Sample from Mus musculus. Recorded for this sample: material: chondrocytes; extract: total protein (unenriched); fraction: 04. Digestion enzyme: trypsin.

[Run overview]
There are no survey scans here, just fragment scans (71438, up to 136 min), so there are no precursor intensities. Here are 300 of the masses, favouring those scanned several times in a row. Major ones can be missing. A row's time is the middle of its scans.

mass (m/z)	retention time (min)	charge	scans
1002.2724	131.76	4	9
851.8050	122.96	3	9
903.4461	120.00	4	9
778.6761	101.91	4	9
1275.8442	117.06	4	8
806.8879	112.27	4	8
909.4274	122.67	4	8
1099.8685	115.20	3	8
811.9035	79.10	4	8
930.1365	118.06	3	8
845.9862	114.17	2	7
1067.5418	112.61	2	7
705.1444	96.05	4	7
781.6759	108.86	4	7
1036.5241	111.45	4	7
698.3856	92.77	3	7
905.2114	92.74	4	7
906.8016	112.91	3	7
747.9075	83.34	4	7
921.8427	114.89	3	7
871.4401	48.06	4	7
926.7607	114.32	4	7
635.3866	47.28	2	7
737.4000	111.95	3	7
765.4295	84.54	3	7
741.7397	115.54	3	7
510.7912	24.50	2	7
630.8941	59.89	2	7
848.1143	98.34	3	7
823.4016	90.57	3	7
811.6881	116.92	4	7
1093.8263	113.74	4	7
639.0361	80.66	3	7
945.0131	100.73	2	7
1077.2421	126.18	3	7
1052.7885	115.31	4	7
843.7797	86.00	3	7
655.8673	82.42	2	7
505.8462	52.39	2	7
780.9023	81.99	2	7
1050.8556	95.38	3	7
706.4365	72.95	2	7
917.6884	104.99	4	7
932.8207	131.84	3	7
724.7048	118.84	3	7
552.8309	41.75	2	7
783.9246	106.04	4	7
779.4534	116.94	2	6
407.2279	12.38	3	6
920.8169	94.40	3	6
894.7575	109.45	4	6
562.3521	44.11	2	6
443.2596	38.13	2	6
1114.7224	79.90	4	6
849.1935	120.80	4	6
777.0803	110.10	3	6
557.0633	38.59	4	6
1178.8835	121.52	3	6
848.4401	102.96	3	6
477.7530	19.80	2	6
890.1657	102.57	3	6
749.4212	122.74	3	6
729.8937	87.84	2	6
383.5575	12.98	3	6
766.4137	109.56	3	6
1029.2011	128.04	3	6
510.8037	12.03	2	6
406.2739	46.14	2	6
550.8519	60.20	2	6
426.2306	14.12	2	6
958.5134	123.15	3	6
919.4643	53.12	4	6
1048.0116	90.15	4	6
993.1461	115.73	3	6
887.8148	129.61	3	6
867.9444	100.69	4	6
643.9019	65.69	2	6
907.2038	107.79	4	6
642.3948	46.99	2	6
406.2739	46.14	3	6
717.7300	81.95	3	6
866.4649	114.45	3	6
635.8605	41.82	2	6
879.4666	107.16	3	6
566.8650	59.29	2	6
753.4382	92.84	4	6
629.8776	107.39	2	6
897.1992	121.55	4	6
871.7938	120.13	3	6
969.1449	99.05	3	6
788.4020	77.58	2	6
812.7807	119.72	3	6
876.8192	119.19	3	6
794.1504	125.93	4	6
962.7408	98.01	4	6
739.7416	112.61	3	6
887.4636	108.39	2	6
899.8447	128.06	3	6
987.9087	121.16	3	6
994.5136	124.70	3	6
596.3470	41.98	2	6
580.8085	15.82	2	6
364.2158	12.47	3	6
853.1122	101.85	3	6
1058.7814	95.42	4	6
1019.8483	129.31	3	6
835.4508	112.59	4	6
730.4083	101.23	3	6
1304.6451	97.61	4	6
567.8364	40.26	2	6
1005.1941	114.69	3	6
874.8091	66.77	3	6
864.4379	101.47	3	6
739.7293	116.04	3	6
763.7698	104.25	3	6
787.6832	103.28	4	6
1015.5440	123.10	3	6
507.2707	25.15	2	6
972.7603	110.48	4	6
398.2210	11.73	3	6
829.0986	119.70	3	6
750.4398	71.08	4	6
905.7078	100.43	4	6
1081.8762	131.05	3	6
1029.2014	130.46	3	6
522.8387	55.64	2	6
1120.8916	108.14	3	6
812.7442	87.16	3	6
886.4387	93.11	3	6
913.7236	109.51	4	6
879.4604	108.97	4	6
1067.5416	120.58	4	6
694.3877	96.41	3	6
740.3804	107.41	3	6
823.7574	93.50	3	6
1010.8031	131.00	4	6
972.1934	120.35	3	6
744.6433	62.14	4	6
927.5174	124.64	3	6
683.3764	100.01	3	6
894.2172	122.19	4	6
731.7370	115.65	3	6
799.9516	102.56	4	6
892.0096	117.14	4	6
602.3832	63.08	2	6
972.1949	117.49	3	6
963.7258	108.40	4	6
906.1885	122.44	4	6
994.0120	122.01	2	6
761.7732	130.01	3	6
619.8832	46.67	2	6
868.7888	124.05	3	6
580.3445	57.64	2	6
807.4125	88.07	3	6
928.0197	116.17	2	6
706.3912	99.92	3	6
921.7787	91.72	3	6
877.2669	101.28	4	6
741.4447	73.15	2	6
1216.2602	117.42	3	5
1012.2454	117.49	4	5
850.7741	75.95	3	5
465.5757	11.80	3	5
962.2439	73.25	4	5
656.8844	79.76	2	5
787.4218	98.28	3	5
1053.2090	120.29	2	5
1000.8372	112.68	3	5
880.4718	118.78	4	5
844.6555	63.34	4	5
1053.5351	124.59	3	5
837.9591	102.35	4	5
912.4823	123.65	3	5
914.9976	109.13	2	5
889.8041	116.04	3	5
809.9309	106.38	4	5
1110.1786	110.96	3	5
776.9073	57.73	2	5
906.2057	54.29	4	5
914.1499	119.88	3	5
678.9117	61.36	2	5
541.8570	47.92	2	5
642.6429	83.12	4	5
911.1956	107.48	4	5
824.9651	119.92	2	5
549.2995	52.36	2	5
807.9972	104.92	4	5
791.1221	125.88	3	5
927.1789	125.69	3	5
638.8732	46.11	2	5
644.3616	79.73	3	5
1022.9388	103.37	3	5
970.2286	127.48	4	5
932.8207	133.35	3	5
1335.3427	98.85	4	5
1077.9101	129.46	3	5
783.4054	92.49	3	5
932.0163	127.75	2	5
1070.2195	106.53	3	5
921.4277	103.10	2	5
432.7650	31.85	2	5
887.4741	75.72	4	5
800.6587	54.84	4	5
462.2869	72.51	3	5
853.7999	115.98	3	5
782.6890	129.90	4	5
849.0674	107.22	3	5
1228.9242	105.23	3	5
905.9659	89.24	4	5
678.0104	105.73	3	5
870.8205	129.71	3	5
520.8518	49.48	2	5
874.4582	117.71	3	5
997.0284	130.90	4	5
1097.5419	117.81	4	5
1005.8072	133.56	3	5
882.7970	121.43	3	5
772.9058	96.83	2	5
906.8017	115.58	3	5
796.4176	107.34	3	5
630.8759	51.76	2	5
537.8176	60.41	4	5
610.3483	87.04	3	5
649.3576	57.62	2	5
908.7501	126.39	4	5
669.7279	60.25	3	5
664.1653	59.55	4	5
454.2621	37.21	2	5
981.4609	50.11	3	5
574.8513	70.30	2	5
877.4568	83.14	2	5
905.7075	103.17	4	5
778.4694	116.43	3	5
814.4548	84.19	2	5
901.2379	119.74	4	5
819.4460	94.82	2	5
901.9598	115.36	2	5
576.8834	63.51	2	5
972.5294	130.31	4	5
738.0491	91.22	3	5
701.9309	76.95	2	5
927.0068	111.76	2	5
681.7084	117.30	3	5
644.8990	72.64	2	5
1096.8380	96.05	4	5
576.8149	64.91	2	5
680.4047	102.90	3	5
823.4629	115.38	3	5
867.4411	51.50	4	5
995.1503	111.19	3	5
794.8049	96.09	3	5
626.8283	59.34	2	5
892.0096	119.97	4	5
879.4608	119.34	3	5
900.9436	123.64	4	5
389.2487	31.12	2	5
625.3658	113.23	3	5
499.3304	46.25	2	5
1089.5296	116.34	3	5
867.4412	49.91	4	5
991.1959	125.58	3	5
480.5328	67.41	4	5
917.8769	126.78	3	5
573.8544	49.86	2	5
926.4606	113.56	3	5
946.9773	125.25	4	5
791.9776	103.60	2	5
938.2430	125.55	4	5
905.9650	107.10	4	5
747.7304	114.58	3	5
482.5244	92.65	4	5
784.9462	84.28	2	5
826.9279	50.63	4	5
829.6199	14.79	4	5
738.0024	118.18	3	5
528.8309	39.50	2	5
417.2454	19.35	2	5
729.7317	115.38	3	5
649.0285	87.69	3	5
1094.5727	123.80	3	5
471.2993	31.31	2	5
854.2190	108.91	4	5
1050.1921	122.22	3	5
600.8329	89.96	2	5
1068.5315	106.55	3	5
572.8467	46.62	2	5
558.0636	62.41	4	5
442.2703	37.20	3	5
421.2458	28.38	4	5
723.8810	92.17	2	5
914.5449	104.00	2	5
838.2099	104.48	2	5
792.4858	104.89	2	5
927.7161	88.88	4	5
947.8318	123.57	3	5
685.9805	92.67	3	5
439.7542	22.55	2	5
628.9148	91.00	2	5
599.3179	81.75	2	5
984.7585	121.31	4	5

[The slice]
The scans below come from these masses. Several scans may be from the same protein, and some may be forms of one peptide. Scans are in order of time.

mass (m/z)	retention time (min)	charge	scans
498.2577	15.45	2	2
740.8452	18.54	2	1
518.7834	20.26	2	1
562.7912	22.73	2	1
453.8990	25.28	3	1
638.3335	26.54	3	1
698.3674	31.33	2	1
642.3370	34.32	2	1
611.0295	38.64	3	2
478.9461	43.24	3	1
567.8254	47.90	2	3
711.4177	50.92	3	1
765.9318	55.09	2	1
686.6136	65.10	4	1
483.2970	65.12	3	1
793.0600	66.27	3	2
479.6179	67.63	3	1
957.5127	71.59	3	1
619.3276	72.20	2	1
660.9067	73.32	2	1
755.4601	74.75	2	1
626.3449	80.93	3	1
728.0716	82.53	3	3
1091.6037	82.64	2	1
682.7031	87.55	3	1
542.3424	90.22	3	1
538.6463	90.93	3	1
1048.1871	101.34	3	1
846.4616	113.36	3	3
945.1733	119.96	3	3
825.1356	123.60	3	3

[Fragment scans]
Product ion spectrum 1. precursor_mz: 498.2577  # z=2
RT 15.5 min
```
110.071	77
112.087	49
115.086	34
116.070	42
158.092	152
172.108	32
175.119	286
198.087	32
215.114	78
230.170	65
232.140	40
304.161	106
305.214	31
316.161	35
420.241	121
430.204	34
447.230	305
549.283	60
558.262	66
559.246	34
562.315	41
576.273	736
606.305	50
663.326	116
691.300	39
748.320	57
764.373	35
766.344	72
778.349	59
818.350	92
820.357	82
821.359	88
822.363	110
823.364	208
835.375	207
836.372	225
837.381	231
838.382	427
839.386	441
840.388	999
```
Proposed sequence: (tmtpro)-DEGGTGR (confident, 99%)
Source protein: Protein ELYS (Ahctf1, Q8CJF7)
Annotated peaks:
112.087	imm. R-NH3
158.092	y1-NH3
175.119	y1
215.114	y2-NH3
232.140	y2
305.214	cleaved tag
316.161	y3-NH3
420.241	b1
430.204	y5-NH3
447.230	y5
549.283	b2
558.262	y6-H2O
559.246	y6-NH3
576.273	y6
606.305	b3
663.326	b4
764.373	b5

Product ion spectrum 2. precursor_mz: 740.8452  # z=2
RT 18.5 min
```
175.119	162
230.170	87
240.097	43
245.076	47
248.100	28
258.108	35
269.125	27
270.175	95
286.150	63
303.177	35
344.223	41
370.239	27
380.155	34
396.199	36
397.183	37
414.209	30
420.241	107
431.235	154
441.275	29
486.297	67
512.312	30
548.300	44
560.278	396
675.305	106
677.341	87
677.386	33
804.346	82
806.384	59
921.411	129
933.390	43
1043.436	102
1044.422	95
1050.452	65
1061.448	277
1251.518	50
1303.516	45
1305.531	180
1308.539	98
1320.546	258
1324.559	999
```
Proposed sequence: (tmtpro)-DQEEDEQQR (confident, 99%)
Source protein: Rab GTPase-binding effector protein 1 (Rabep1, O35551)
Annotated peaks:
175.119	y1
240.097	internal QE-H2O
245.076	internal ED
258.108	internal QE
286.150	y2-NH3
303.177	y2
414.209	y3-NH3
420.241	b1
431.235	y3
548.300	b2
560.278	y4
675.305	y5
677.341	b3
804.346	y6
806.384	b4
921.411	b5
933.390	y7
1043.436	y8-H2O
1044.422	y8-NH3
1050.452	b6
1061.448	y8

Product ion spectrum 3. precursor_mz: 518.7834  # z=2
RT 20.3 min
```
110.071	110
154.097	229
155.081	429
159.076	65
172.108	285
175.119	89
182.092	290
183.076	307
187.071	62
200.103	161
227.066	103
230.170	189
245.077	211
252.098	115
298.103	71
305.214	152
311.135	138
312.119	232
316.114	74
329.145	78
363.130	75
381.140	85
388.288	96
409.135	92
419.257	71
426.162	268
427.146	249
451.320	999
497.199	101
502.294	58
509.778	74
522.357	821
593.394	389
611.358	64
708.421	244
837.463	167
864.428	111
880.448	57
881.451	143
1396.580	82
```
Proposed sequence: QAEDAAK(tmtpro) (confident, 99%)
Source protein: SUMO-activating enzyme subunit 2 (Uba2, Q9Z1F9)
Annotated peaks:
159.076	internal DA-CO
172.108	a2
182.092	b2-H2O
183.076	b2-NH3
187.071	internal DA
200.103	b2
227.066	internal ED-H2O
245.077	internal ED
298.103	internal AED-H2O
305.214	cleaved tag
311.135	b3-H2O
312.119	b3-NH3
316.114	internal AED
329.145	b3
426.162	b4-H2O
427.146	b4-NH3
451.320	y1
497.199	b5-H2O
509.778	parent-H2O 2+
522.357	y2
593.394	y3
708.421	y4
837.463	y5

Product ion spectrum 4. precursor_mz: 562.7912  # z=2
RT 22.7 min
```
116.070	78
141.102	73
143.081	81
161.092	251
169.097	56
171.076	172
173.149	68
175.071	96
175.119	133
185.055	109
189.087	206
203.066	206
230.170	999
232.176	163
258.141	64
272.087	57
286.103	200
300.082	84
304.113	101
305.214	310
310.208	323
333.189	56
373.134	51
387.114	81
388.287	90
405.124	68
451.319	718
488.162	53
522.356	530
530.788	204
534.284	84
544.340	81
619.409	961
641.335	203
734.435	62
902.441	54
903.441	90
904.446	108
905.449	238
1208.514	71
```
Proposed sequence: TSDSDPAK(tmtpro) (confident, 99%)
Source protein: Small ribosomal subunit protein mS29 (Dap3, Q9ER88)
Annotated peaks:
141.102	internal PA-CO
161.092	a2
169.097	internal PA
171.076	b2-H2O
175.071	internal SD-CO
185.055	internal SD-H2O
189.087	b2
203.066	internal SD
286.103	b3-H2O
304.113	b3
305.214	cleaved tag
373.134	b4-H2O
405.124	internal SDSD
451.319	y1
488.162	b5-H2O
522.356	y2
619.409	y3
734.435	y4

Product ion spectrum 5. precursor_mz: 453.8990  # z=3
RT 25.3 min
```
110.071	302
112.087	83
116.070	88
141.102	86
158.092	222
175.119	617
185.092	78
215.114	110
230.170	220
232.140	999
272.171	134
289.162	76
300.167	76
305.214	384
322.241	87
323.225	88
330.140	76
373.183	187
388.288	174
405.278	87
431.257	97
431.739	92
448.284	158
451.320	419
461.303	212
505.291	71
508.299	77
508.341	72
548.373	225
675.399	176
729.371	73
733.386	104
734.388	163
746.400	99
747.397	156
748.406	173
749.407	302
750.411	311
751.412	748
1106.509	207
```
Proposed sequence: (tmtpro)-ESDSEHVPR (fairly confident, 90%)
Source protein: Kinectin (Ktn1, Q61595)
Annotated peaks:
110.071	imm. H
112.087	imm. R-NH3
158.092	y1-NH3
175.119	y1
272.171	y2
305.214	cleaved tag
508.299	y4

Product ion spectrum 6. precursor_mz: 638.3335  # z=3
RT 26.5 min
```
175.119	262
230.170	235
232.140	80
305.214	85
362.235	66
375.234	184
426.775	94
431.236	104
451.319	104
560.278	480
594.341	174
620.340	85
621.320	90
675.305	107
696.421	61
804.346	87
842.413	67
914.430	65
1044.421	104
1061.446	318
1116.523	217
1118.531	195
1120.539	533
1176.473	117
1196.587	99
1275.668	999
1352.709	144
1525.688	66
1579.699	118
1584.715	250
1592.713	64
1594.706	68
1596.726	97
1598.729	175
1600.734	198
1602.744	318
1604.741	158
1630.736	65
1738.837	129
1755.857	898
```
Compared with scan 2, the neutral mass is about 432.30 Da heavier. Recurring here: scan 2's y1, y3, y4, y5, y6 and y8.
Proposed sequence: (tmtpro)-K(tmtpro)DQEEDEQQR (confident, 99%)
Source protein: Rab GTPase-binding effector protein 1 (Rabep1, O35551)
Annotated peaks:
175.119	y1
305.214	cleaved tag
426.775	b2 2+
431.236	y3
560.278	y4
675.305	y5
804.346	y6
1044.421	y8-NH3
1061.446	y8
1176.473	y9

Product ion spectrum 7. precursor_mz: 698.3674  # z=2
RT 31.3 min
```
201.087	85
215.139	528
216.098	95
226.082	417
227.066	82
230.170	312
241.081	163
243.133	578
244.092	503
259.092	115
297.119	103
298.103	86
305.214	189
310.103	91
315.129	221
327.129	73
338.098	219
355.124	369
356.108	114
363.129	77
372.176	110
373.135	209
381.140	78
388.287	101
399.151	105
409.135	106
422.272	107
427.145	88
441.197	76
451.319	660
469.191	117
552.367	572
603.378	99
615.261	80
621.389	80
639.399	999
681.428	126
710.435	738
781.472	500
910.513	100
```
Proposed sequence: LEENEAASTK(tmtpro) (confident, 99%)
Source protein: SUMO-activating enzyme subunit 2 (Uba2, Q9Z1F9)
Annotated peaks:
201.087	internal EA
215.139	a2
216.098	internal EN-CO
226.082	internal EN-H2O
241.081	internal EE-H2O
243.133	b2
244.092	internal EN
259.092	internal EE
297.119	internal NEA-H2O
305.214	cleaved tag
315.129	internal NEA
355.124	internal EEN-H2O
372.176	b3
373.135	internal EEN
451.319	y1
469.191	b4-NH3
552.367	y2
615.261	b5
621.389	y3-H2O
639.399	y3
710.435	y4
781.472	y5
910.513	y6

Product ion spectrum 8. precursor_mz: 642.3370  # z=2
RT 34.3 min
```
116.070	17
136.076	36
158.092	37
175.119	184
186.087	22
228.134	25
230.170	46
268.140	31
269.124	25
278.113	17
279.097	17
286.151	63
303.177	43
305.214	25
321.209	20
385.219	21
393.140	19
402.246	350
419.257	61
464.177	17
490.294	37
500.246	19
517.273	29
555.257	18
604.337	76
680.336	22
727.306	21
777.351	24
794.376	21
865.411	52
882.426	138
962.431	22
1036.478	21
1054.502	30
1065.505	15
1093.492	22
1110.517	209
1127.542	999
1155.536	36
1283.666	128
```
Proposed sequence: (tmtpro)-NANYDVQR (confident, 99%)
Source protein: LRP chaperone MESD (Mesd, Q9ERE7)
Annotated peaks:
136.076	imm. Y
158.092	y1-NH3
175.119	y1
186.087	internal AN
228.134	internal VQ
278.113	internal NY
279.097	internal YD
286.151	y2-NH3
303.177	y2
305.214	cleaved tag
385.219	y3-NH3
393.140	internal NYD
402.246	y3
419.257	b1
464.177	internal ANYD
490.294	b2
500.246	y4-NH3
517.273	y4
604.337	b3
680.336	y5
777.351	y6-NH3
794.376	y6
865.411	y7
882.426	b5
1283.666	parent

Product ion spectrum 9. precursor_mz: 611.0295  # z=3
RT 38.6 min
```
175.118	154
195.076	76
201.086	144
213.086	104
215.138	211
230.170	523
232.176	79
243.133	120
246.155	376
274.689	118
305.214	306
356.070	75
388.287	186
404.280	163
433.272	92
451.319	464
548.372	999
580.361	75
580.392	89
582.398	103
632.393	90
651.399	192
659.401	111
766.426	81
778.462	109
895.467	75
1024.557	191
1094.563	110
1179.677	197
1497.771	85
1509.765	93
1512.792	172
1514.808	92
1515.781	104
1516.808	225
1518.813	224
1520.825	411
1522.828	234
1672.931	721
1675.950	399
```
Proposed sequence: (tmtpro)-K(tmtpro)AQEDAEK(tmtpro) (fairly confident, 90%)
Source protein: Rab GTPase-binding effector protein 1 (Rabep1, O35551)
Annotated peaks:
305.214	cleaved tag
451.319	y1
580.361	y2
651.399	y3
766.426	y4
895.467	y5
1094.563	y7

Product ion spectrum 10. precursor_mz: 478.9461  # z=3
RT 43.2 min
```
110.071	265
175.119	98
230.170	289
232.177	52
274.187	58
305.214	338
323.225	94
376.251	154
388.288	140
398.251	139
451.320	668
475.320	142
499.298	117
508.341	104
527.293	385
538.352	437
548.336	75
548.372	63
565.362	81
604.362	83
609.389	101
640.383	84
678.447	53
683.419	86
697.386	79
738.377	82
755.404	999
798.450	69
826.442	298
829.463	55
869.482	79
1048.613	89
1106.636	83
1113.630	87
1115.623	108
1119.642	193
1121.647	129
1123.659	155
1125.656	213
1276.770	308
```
Proposed sequence: RLQELDAASK(tmtpro) (confident, 99%)
Source protein: Clathrin light chain B (Cltb, Q6IRU5)
Annotated peaks:
305.214	cleaved tag
398.251	b3
451.320	y1
499.298	a4
527.293	b4
538.352	y2
609.389	y3
640.383	b5
738.377	b6-NH3
755.404	b6
798.450	a7
826.442	b7

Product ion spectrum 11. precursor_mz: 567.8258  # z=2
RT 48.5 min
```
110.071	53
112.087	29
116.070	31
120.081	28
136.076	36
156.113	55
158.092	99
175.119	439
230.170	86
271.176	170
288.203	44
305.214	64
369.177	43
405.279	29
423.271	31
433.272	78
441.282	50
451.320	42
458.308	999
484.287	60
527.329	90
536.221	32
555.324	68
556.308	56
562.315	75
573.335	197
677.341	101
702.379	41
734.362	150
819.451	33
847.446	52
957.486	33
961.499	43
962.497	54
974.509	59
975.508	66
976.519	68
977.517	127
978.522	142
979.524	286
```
Proposed sequence: (tmtpro)-QEN(deam)GILR (fairly confident, 85%) / (tmtpro)-QEN(deam)GLLR (doubtful, 10%)
Source protein: Kinectin (Ktn1, Q61595) (or a close relative)
Annotated peaks for the leading candidate:
112.087	imm. R-NH3
158.092	y1-NH3
175.119	y1
271.176	y2-NH3
288.203	y2
305.214	cleaved tag
405.279	a1
433.272	b1
441.282	y4-NH3
458.308	y4
556.308	y5-NH3
562.315	b2
573.335	y5
677.341	b3
702.379	y6
734.362	b4
819.451	a5
847.446	b5

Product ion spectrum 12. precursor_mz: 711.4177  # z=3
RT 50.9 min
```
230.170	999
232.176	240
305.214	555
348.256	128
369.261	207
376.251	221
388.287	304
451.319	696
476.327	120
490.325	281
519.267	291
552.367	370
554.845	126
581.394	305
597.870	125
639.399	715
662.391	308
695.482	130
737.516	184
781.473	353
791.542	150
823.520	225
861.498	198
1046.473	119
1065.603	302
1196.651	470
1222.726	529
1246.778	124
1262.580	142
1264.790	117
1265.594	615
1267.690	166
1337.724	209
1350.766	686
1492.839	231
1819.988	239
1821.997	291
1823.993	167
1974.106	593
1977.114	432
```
Relative to scan 7, the neutral mass is about 736.51 Da heavier. Shared peaks include that scan's y1, y2, y3 and y5.
Proposed sequence: (tmtpro)-K(tmtpro)LEENEAASTK(tmtpro) (confident, 99%)
Source protein: SUMO-activating enzyme subunit 2 (Uba2, Q9Z1F9)
Annotated peaks:
305.214	cleaved tag
369.261	b1 2+
451.319	y1
490.325	b3 2+
552.367	y2
554.845	b4 2+
639.399	y3
737.516	b1
781.473	y5
1222.726	b5

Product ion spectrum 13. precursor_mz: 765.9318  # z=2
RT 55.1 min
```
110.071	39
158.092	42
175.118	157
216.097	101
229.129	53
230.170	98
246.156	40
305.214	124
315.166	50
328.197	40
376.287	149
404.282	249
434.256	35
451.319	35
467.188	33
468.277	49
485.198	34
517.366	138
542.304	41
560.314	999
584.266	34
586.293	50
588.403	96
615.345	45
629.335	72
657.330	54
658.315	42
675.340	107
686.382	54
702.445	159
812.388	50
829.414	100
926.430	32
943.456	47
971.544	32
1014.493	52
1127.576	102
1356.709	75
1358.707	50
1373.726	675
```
Proposed sequence: (tmtpro)-VLANPGN(deam)SQVAR (confident, 99%)
Source protein: Importin subunit beta-1 (Kpnb1, P70168)
Annotated peaks:
158.092	y1-NH3
175.118	y1
216.097	internal SQ
229.129	y2-NH3
246.156	y2
305.214	cleaved tag
315.166	internal SQV
328.197	y3-NH3
376.287	a1
404.282	b1
485.198	internal PGN(deam)SQ
517.366	b2
542.304	y5-H2O
560.314	y5
584.266	internal PGN(deam)SQV
588.403	b3
657.330	y6-H2O
658.315	y6-NH3
675.340	y6
702.445	b4
812.388	y8-NH3
829.414	y8
926.430	y9-NH3
943.456	y9
971.544	b7
1014.493	y10
1127.576	y11

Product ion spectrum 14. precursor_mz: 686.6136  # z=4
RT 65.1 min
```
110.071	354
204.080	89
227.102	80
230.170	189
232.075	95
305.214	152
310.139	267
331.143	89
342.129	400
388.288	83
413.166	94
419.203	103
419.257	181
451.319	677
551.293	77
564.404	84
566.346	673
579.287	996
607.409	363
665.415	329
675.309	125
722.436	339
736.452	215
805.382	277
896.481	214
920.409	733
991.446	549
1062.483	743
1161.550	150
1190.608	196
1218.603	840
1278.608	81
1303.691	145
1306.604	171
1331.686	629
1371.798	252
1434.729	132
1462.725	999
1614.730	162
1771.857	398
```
Proposed sequence: (tmtpro)-AANREENEIMPPDHLN(deam)GVK(tmtpro) (fairly confident, 90%)
Source protein: 45 kDa calcium-binding protein (Sdf4, Q61112)
Annotated peaks:
110.071	imm. H
305.214	cleaved tag
310.139	internal PPD
451.319	y1
607.409	y3
675.309	internal PPDHLN(deam)
722.436	y4
1190.608	a8
1218.603	b8
1303.691	a9
1331.686	b9
1434.729	a10
1462.725	b10
1771.857	b13

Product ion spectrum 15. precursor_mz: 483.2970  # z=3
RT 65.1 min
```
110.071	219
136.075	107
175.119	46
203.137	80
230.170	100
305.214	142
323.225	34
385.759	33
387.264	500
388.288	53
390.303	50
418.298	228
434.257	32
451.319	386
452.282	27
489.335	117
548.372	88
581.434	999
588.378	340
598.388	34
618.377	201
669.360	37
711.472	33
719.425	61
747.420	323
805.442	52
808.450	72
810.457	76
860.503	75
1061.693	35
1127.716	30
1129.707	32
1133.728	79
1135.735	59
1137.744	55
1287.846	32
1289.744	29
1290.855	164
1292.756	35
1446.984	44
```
Proposed sequence: (tmtpro)-LAEELHK(tmtpro) (confident, 99%)
Source protein: Kinectin (Ktn1, Q61595) (or a close relative)
Annotated peaks:
110.071	imm. H
305.214	cleaved tag
390.303	a1
418.298	b1
451.319	y1
489.335	b2
588.378	y2
618.377	b3
719.425	a4
747.420	b4
860.503	b5

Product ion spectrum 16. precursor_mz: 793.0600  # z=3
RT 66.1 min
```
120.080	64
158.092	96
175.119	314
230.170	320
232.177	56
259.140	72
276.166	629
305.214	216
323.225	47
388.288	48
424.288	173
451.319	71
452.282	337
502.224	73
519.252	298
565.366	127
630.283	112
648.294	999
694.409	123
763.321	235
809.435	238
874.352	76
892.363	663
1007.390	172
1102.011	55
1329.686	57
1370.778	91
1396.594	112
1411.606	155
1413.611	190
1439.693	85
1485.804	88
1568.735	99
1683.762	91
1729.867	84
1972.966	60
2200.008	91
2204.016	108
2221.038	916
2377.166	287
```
Proposed sequence: (tmtpro)-FLEDEK(tmtpro)DEDENETR (confident, 99%)
Source protein: Leucine-rich repeat-containing protein 1 (Lrrc1, Q80VQ1)
Annotated peaks:
120.080	imm. F
158.092	y1-NH3
175.119	y1
259.140	y2-NH3
276.166	y2
305.214	cleaved tag
424.288	a1
452.282	b1
502.224	y4-NH3
519.252	y4
565.366	b2
630.283	y5-H2O
648.294	y5
694.409	b3
763.321	y6
809.435	b4
874.352	y7-H2O
892.363	y7
1007.390	y8
1370.778	b6
1439.693	y9
1485.804	b7
1568.735	y10
1683.762	y11
1729.867	b9
1972.966	b11
2377.166	parent

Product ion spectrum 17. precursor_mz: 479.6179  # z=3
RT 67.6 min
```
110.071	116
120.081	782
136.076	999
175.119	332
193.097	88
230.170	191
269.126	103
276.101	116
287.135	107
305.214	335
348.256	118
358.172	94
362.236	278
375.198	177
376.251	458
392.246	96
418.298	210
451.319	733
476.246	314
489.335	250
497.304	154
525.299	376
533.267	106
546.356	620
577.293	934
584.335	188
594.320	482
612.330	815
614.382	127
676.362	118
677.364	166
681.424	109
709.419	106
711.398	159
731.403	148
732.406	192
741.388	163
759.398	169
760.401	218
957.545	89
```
Proposed sequence: (tmtpro)-ALGYNYK(tmtpro) (confident, 99%)
Source protein: Rab GTPase-binding effector protein 1 (Rabep1, O35551)
Annotated peaks:
136.076	imm. Y
305.214	cleaved tag
348.256	a1
376.251	b1
451.319	y1
489.335	b2
546.356	b3
614.382	y2
681.424	a4
709.419	b4
711.398	y3-NH3

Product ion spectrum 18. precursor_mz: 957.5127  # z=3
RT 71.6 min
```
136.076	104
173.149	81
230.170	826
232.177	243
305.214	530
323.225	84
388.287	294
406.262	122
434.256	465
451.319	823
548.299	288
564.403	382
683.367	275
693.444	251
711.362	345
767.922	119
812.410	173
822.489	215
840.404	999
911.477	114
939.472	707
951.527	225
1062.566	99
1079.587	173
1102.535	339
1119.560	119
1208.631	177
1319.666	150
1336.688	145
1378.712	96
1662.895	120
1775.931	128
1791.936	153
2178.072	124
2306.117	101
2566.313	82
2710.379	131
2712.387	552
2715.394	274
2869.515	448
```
Proposed sequence: (tmtpro)-ENYEVYK(tmtpro)QEQEEELK(tmtpro) (confident, 99%)
Source protein: DnaJ homolog subfamily C member 25 (Dnajc25, A2ALW5)
Annotated peaks:
136.076	imm. Y
305.214	cleaved tag
406.262	a1
434.256	b1
451.319	y1
548.299	b2
564.403	y2
683.367	a3
693.444	y3
711.362	b3
767.922	b7 2+
812.410	a4
822.489	y4
840.404	b4
911.477	a5
939.472	b5
951.527	y5
1062.566	y6-NH3
1079.587	y6
1102.535	b6
1208.631	y7
1319.666	y8-NH3
1336.688	y8
1662.895	b8
1791.936	b9
2178.072	b12

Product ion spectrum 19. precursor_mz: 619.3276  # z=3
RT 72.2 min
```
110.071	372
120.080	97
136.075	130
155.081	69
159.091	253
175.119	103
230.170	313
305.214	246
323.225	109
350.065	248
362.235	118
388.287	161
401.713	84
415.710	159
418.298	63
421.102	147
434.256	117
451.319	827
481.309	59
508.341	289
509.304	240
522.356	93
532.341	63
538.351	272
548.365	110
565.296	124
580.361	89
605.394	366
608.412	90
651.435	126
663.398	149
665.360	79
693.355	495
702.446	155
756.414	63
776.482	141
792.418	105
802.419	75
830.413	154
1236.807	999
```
Proposed sequence: (tmtpro)-EMQHWIM(ox)EK(tmtpro) (confident, 99%)
Source protein: 45 kDa calcium-binding protein (Sdf4, Q61112)
Annotated peaks:
110.071	imm. H
159.091	imm. W
305.214	cleaved tag
415.710	b4 2+
434.256	b1
451.319	y1
565.296	b2
580.361	y2
663.398	y3-CH4SO
665.360	a3
693.355	b3
776.482	y4-CH4SO
802.419	a4
830.413	b4

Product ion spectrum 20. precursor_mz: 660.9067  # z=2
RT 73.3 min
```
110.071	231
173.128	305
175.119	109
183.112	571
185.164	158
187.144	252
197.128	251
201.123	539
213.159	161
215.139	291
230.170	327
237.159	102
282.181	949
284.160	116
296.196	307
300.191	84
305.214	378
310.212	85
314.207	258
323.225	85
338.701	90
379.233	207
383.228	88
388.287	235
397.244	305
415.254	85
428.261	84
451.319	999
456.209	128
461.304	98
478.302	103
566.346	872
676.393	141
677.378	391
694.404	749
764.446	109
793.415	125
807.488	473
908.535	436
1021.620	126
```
Proposed sequence: VTVLTLQDK(tmtpro) (confident, 99%)
Source protein: SUMO-activating enzyme subunit 2 (Uba2, Q9Z1F9)
Annotated peaks:
173.128	a2
183.112	b2-H2O
185.164	internal VL-CO
187.144	internal LT-CO
197.128	internal LT-H2O
201.123	b2
213.159	internal VL
215.139	internal LT
282.181	b3-H2O
296.196	internal TVL-H2O
300.191	b3
305.214	cleaved tag
314.207	internal TVL
415.254	internal TVLT
451.319	y1
566.346	y2
676.393	y3-H2O
677.378	y3-NH3
694.404	y3
807.488	y4
908.535	y5
1021.620	y6

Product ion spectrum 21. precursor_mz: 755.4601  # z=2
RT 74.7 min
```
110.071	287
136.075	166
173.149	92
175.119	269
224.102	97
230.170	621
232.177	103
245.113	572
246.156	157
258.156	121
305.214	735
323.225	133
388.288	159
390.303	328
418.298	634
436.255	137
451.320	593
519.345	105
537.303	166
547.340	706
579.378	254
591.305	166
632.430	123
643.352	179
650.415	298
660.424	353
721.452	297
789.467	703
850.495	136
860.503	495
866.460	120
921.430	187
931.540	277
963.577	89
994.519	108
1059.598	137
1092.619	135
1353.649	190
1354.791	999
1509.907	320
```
Proposed sequence: (tmtpro)-LELEAAQK(tmtpro) (confident, 99%)
Source protein: Importin subunit beta-1 (Kpnb1, P70168)
Annotated peaks:
305.214	cleaved tag
390.303	a1
418.298	b1
451.320	y1
519.345	a2
547.340	b2
579.378	y2
632.430	a3
650.415	y3
660.424	b3
721.452	y4
789.467	b4
850.495	y5
860.503	b5
931.540	b6
963.577	y6
1059.598	b7
1092.619	y7
1509.907	parent

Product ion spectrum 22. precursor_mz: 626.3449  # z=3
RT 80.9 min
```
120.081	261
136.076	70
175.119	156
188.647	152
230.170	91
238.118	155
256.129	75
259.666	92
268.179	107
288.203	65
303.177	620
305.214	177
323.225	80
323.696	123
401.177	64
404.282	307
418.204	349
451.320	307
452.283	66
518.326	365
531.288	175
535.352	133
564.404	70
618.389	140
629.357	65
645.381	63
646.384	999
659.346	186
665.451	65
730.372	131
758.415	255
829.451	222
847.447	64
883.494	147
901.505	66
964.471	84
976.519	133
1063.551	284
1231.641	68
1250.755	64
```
Proposed sequence: (tmtpro)-VNQPASFAVQLN(deam)GAR (confident, 99%)
Source protein: Filamin-C (Flnc, Q8VHX6)
Annotated peaks:
120.081	imm. F
175.119	y1
238.118	internal PAS-H2O
256.129	internal PAS
303.177	y3
305.214	cleaved tag
401.177	y4-NH3
404.282	b1
418.204	y4
518.326	b2
531.288	y5
618.389	a3
629.357	b3-NH3
646.384	b3
659.346	y6
758.415	y7
829.451	y8
883.494	b6-H2O
901.505	b6
976.519	y9
1063.551	y10
1231.641	y12

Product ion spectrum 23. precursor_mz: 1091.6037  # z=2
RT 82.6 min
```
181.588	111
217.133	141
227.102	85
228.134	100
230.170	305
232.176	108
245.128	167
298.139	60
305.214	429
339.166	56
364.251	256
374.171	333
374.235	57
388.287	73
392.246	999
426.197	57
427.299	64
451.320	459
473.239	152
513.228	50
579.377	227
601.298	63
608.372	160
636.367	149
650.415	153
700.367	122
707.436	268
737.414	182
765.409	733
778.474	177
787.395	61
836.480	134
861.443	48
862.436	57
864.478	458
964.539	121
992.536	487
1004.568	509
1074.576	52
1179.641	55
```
Proposed sequence: (tmtpro)-SPFEVQVSPEAGAQK(tmtpro) (confident, 99%)
Source protein: Filamin-C (Flnc, Q8VHX6)
Annotated peaks:
217.133	internal PF-CO
227.102	internal PE
228.134	internal VQ
245.128	internal PF
298.139	internal PEA
305.214	cleaved tag
364.251	a1
374.171	internal PFE
392.246	b1
426.197	internal PEAGA
451.320	y1
473.239	internal PFEV
579.377	y2
601.298	internal PFEVQ
608.372	a3
636.367	b3
650.415	y3
700.367	internal PFEVQV
707.436	y4
737.414	a4
765.409	b4
778.474	y5
836.480	a5
864.478	b5
964.539	a6
992.536	b6
1004.568	y7
1074.576	b7-NH3

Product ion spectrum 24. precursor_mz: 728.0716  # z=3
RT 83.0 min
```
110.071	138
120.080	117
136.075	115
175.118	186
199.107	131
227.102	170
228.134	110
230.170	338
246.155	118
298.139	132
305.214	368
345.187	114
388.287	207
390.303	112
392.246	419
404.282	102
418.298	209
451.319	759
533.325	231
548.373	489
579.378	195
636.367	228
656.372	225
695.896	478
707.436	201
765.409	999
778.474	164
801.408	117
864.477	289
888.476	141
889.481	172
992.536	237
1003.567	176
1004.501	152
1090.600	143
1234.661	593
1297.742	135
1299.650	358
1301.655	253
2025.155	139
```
Same neutral mass as scan 23, in a different charge state and at about the same time. The peaks in common include scan 23's b3, b4, b5, b6, y1, y2, y4 and y5.
Proposed sequence: (tmtpro)-SPFEVQVSPEAGAQK(tmtpro) (confident, 99%)
Source protein: Filamin-C (Flnc, Q8VHX6)
Annotated peaks:
120.080	imm. F
298.139	internal PEA
305.214	cleaved tag
392.246	b1
451.319	y1
579.378	y2
636.367	b3
707.436	y4
765.409	b4
778.474	y5
864.477	b5
992.536	b6

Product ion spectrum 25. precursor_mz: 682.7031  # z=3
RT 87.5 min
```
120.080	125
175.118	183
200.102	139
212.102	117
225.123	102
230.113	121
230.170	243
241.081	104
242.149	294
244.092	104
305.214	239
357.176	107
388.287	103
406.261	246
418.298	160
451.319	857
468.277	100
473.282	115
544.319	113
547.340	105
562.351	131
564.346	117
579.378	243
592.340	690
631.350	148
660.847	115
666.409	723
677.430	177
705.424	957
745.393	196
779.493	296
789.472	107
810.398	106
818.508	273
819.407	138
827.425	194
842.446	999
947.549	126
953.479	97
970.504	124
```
Proposed sequence: (tmtpro)-TWIIEEQPNSAANLR (confident, 99%)
Source protein: Protein ELYS (Ahctf1, Q8CJF7)
Annotated peaks:
175.118	y1
212.102	internal PN
230.113	internal SAA
305.214	cleaved tag
406.261	b1
473.282	y4
544.319	y5
564.346	a2
592.340	b2
631.350	y6
677.430	a3
705.424	b3
745.393	y7
818.508	b4
842.446	y8
947.549	b5
953.479	y9-NH3
970.504	y9

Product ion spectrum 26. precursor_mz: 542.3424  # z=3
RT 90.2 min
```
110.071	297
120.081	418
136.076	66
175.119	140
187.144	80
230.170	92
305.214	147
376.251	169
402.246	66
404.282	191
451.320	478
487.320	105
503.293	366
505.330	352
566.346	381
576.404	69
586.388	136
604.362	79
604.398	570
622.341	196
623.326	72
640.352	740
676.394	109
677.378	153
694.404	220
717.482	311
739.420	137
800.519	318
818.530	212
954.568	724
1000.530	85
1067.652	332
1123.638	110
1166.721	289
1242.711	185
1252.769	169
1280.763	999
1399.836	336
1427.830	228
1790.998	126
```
Compared with scan 20, this peptide measures about 304.21 Da heavier. Shared peaks include scan 20's y1, y2 and y3. Shifted by that mass: that scan's b2 to 505.330, b3 to 604.398.
Proposed sequence: (tmtpro)-VTVLTLQDK(tmtpro) (confident, 99%)
Source protein: SUMO-activating enzyme subunit 2 (Uba2, Q9Z1F9)
Annotated peaks:
305.214	cleaved tag
404.282	b1
451.320	y1
487.320	b2-H2O
505.330	b2
566.346	y2
576.404	a3
586.388	b3-H2O
604.398	b3
676.394	y3-H2O
677.378	y3-NH3
694.404	y3
717.482	b4
800.519	b5-H2O
818.530	b5
Another precursor seems to contribute: (tmtpro)-APIRPDIVNFVHTNLR (4+, m/z 542.32): y1 175.119, y3 402.246, y4 503.293, y5 640.352, y6 739.420, b6 954.568, y8 1000.530, b7 1067.652, b8 1166.721, b9 1280.763, b10 1427.830, y15 1790.998

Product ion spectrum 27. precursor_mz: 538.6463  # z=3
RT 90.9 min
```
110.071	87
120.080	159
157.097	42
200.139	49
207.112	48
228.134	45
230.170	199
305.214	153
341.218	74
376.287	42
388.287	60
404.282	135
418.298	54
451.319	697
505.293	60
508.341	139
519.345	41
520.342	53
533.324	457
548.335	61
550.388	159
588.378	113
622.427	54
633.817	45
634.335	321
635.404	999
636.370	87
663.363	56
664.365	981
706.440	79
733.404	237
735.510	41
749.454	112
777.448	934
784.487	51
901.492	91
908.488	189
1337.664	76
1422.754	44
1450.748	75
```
Proposed sequence: (tmtpro)-VEMLMAPSK(tmtpro) (confident, 99%)
Source protein: Kinectin (Ktn1, Q61595)
Annotated peaks:
305.214	cleaved tag
376.287	a1
404.282	b1
451.319	y1
520.342	y2-H2O
533.324	b2
635.404	y3
636.370	a3
664.365	b3
706.440	y4
749.454	a4
777.448	b4
908.488	b5

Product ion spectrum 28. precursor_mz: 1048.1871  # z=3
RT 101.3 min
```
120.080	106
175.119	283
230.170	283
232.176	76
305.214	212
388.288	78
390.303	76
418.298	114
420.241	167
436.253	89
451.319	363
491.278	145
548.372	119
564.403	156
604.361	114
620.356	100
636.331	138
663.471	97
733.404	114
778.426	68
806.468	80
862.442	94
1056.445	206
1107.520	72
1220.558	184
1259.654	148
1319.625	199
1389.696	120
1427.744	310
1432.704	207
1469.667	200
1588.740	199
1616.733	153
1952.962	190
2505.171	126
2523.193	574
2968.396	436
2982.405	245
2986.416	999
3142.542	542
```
Proposed sequence: (tmtpro)-LSDASPAEDEQFVPAPLNVAETSSSVR + a sodium ion in place of a proton (+21.982 Da) (site open) (tentative, 40%)
Source protein: Kinectin (Ktn1, Q61595), if the peptide is right
Annotated peaks:
120.080	imm. F
175.119	y1
305.214	cleaved tag
390.303	a1
418.298	b1
620.356	b3
636.331	y6
778.426	b5
1259.654	y12
1319.625	y25 2+
1427.744	y14
1469.667	b11
1588.740	a12
1616.733	b12
2505.171	y24-H2O
2523.193	y24
3142.542	parent

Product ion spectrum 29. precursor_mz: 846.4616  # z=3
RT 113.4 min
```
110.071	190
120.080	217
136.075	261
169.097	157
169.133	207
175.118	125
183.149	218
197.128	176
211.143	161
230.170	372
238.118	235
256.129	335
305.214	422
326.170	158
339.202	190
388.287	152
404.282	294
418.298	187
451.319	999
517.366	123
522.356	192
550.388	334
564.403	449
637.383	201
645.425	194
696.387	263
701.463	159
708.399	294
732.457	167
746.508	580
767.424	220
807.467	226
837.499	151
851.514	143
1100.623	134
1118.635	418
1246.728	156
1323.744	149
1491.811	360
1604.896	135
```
Proposed sequence: (tmtpro)-FQQVQEQMEAEIAHLK(tmtpro) (fairly confident, 90%)
Source protein: Kinectin (Ktn1, Q61595)
Annotated peaks:
110.071	imm. H
120.080	imm. F
305.214	cleaved tag
451.319	y1
564.403	y2
701.463	y3
708.399	b3
807.467	b4
Another precursor seems to contribute: (tmtpro)-VLQSLGSEPIQYAVPVVK(tmtpro) (3+, m/z 845.84): b2 517.366, y2 550.388, b3 645.425, b4 732.457, y4 746.508, b8 1118.635

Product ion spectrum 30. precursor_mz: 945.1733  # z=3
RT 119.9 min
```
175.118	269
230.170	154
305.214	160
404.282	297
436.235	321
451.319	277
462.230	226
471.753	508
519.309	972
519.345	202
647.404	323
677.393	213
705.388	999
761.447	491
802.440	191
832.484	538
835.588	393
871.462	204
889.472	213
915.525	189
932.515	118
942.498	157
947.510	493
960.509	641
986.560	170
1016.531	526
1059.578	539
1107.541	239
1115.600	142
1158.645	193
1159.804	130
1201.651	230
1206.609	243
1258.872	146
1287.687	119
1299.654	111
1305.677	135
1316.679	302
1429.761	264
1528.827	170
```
Proposed sequence: (tmtpro)-LTQNADC(cam)VVVLDNTALNLIATDR (confident, 99%)
Source protein: Tubulin gamma-1 chain (Tubg1, P83887)
Annotated peaks:
175.118	y1
305.214	cleaved tag
462.230	y4
519.345	b2
647.404	b3
761.447	b4
802.440	y7
832.484	b5
915.525	y8
947.510	b6
986.560	y9
1107.541	b7
1201.651	y11
1206.609	b8
1299.654	y12-NH3
1305.677	b9
1316.679	y12
1429.761	y13
1528.827	y14

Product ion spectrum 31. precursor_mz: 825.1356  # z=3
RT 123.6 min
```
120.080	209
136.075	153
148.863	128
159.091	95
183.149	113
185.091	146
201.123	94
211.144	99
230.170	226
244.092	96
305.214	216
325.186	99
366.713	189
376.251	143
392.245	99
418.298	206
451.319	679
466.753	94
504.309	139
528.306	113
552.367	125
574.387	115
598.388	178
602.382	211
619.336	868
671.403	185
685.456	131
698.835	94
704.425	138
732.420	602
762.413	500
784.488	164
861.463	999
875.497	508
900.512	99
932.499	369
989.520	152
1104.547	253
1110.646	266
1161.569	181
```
Proposed sequence: (tmtpro)-SPLC(cam)LLSSSLPLSSQFK(tmtpro) picked at isotope +1 (fairly confident, 90%)
Source protein: Protein ELYS (Ahctf1, Q8CJF7)
Annotated peaks:
120.080	imm. F
305.214	cleaved tag
392.245	b1
451.319	y1
574.387	a3
598.388	y2
602.382	b3
762.413	b4
875.497	b5
900.512	y5
1110.646	y7

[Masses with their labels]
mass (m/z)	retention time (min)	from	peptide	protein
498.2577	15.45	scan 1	(tmtpro)-DEGGTGR	Ahctf1
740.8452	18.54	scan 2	(tmtpro)-DQEEDEQQR	Rabep1
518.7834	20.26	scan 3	QAEDAAK(tmtpro)	Uba2
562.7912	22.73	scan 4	TSDSDPAK(tmtpro)	Dap3
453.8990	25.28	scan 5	(tmtpro)-ESDSEHVPR	Ktn1
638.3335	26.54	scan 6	(tmtpro)-K(tmtpro)DQEEDEQQR	Rabep1
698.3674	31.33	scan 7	LEENEAASTK(tmtpro)	Uba2
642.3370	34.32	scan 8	(tmtpro)-NANYDVQR	Mesd
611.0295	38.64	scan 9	(tmtpro)-K(tmtpro)AQEDAEK(tmtpro)	Rabep1
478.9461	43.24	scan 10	RLQELDAASK(tmtpro)	Cltb
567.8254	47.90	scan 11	(tmtpro)-QEN(deam)GILR	Ktn1 (or a close relative)
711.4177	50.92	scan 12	(tmtpro)-K(tmtpro)LEENEAASTK(tmtpro)	Uba2
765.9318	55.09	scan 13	(tmtpro)-VLANPGN(deam)SQVAR	Kpnb1
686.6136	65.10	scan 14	(tmtpro)-AANREENEIMPPDHLN(deam)GVK(tmtpro)	Sdf4
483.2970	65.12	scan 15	(tmtpro)-LAEELHK(tmtpro)	Ktn1 (or a close relative)
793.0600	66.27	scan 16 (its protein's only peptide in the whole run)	(tmtpro)-FLEDEK(tmtpro)DEDENETR	Lrrc1 (rests on one peptide)
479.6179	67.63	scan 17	(tmtpro)-ALGYNYK(tmtpro)	Rabep1
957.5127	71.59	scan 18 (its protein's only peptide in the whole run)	(tmtpro)-ENYEVYK(tmtpro)QEQEEELK(tmtpro)	Dnajc25 (rests on one peptide)
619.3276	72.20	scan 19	(tmtpro)-EMQHWIM(ox)EK(tmtpro)	Sdf4
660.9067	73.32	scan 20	VTVLTLQDK(tmtpro)	Uba2
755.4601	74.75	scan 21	(tmtpro)-LELEAAQK(tmtpro)	Kpnb1
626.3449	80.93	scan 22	(tmtpro)-VNQPASFAVQLN(deam)GAR	Flnc
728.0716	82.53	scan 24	(tmtpro)-SPFEVQVSPEAGAQK(tmtpro)	Flnc
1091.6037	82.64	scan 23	(tmtpro)-SPFEVQVSPEAGAQK(tmtpro)	Flnc
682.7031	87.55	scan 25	(tmtpro)-TWIIEEQPNSAANLR	Ahctf1
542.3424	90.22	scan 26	(tmtpro)-VTVLTLQDK(tmtpro)	Uba2
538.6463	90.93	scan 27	(tmtpro)-VEMLMAPSK(tmtpro)	Ktn1
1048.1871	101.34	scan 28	(tmtpro)-LSDASPAEDEQFVPAPLNVAETSSSVR and a sodium ion in place of a proton (+21.982 Da), position not fixed by the fragments (only a guess)	Ktn1, if the peptide is right
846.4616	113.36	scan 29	(tmtpro)-FQQVQEQMEAEIAHLK(tmtpro)	Ktn1
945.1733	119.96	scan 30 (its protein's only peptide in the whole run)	(tmtpro)-LTQNADC(cam)VVVLDNTALNLIATDR	Tubg1 (rests on one peptide)
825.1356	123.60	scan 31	(tmtpro)-SPLC(cam)LLSSSLPLSSQFK(tmtpro) picked at isotope +1	Ahctf1

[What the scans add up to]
- Scans 1, 25 and 31: 3 peptides of Protein ELYS (Ahctf1, Q8CJF7). These scans cover residues 567-581, 743-749 and 1142-1158 of its 2243 residues.
- Scans 2, 6, 9 and 17: 4 peptides of Rab GTPase-binding effector protein 1 (Rabep1, O35551). These scans cover residues 176-183, 319-328 and 421-427 of its 862 residues.
- Scans 3, 7, 12, 20 and 26: 4 peptides of SUMO-activating enzyme subunit 2 (Uba2, Q9Z1F9). These scans cover residues 457-465, 556-562 and 611-621 of its 638 residues.
- Scans 5, 11, 15, 27 and 29: 5 peptides of Kinectin (Ktn1, Q61595). These scans cover residues 74-82, 183-191, 411-433 and 604-610 of its 1327 residues. 2 of the peptides could also come from a close relative. Scan 28 may belong here too.
- Scans 13 and 21: 2 peptides of Importin subunit beta-1 (Kpnb1, P70168). These scans cover residues 16-23 and 43-54 of its 876 residues.
- Scans 14 and 19: 2 peptides of 45 kDa calcium-binding protein (Sdf4, Q61112). These scans cover residues 47-65 and 121-129 of its 361 residues.
- Scans 22, 23 and 24: 2 peptides of Filamin-C (Flnc, Q8VHX6). These scans cover residues 560-574 and 2424-2438 of its 2726 residues.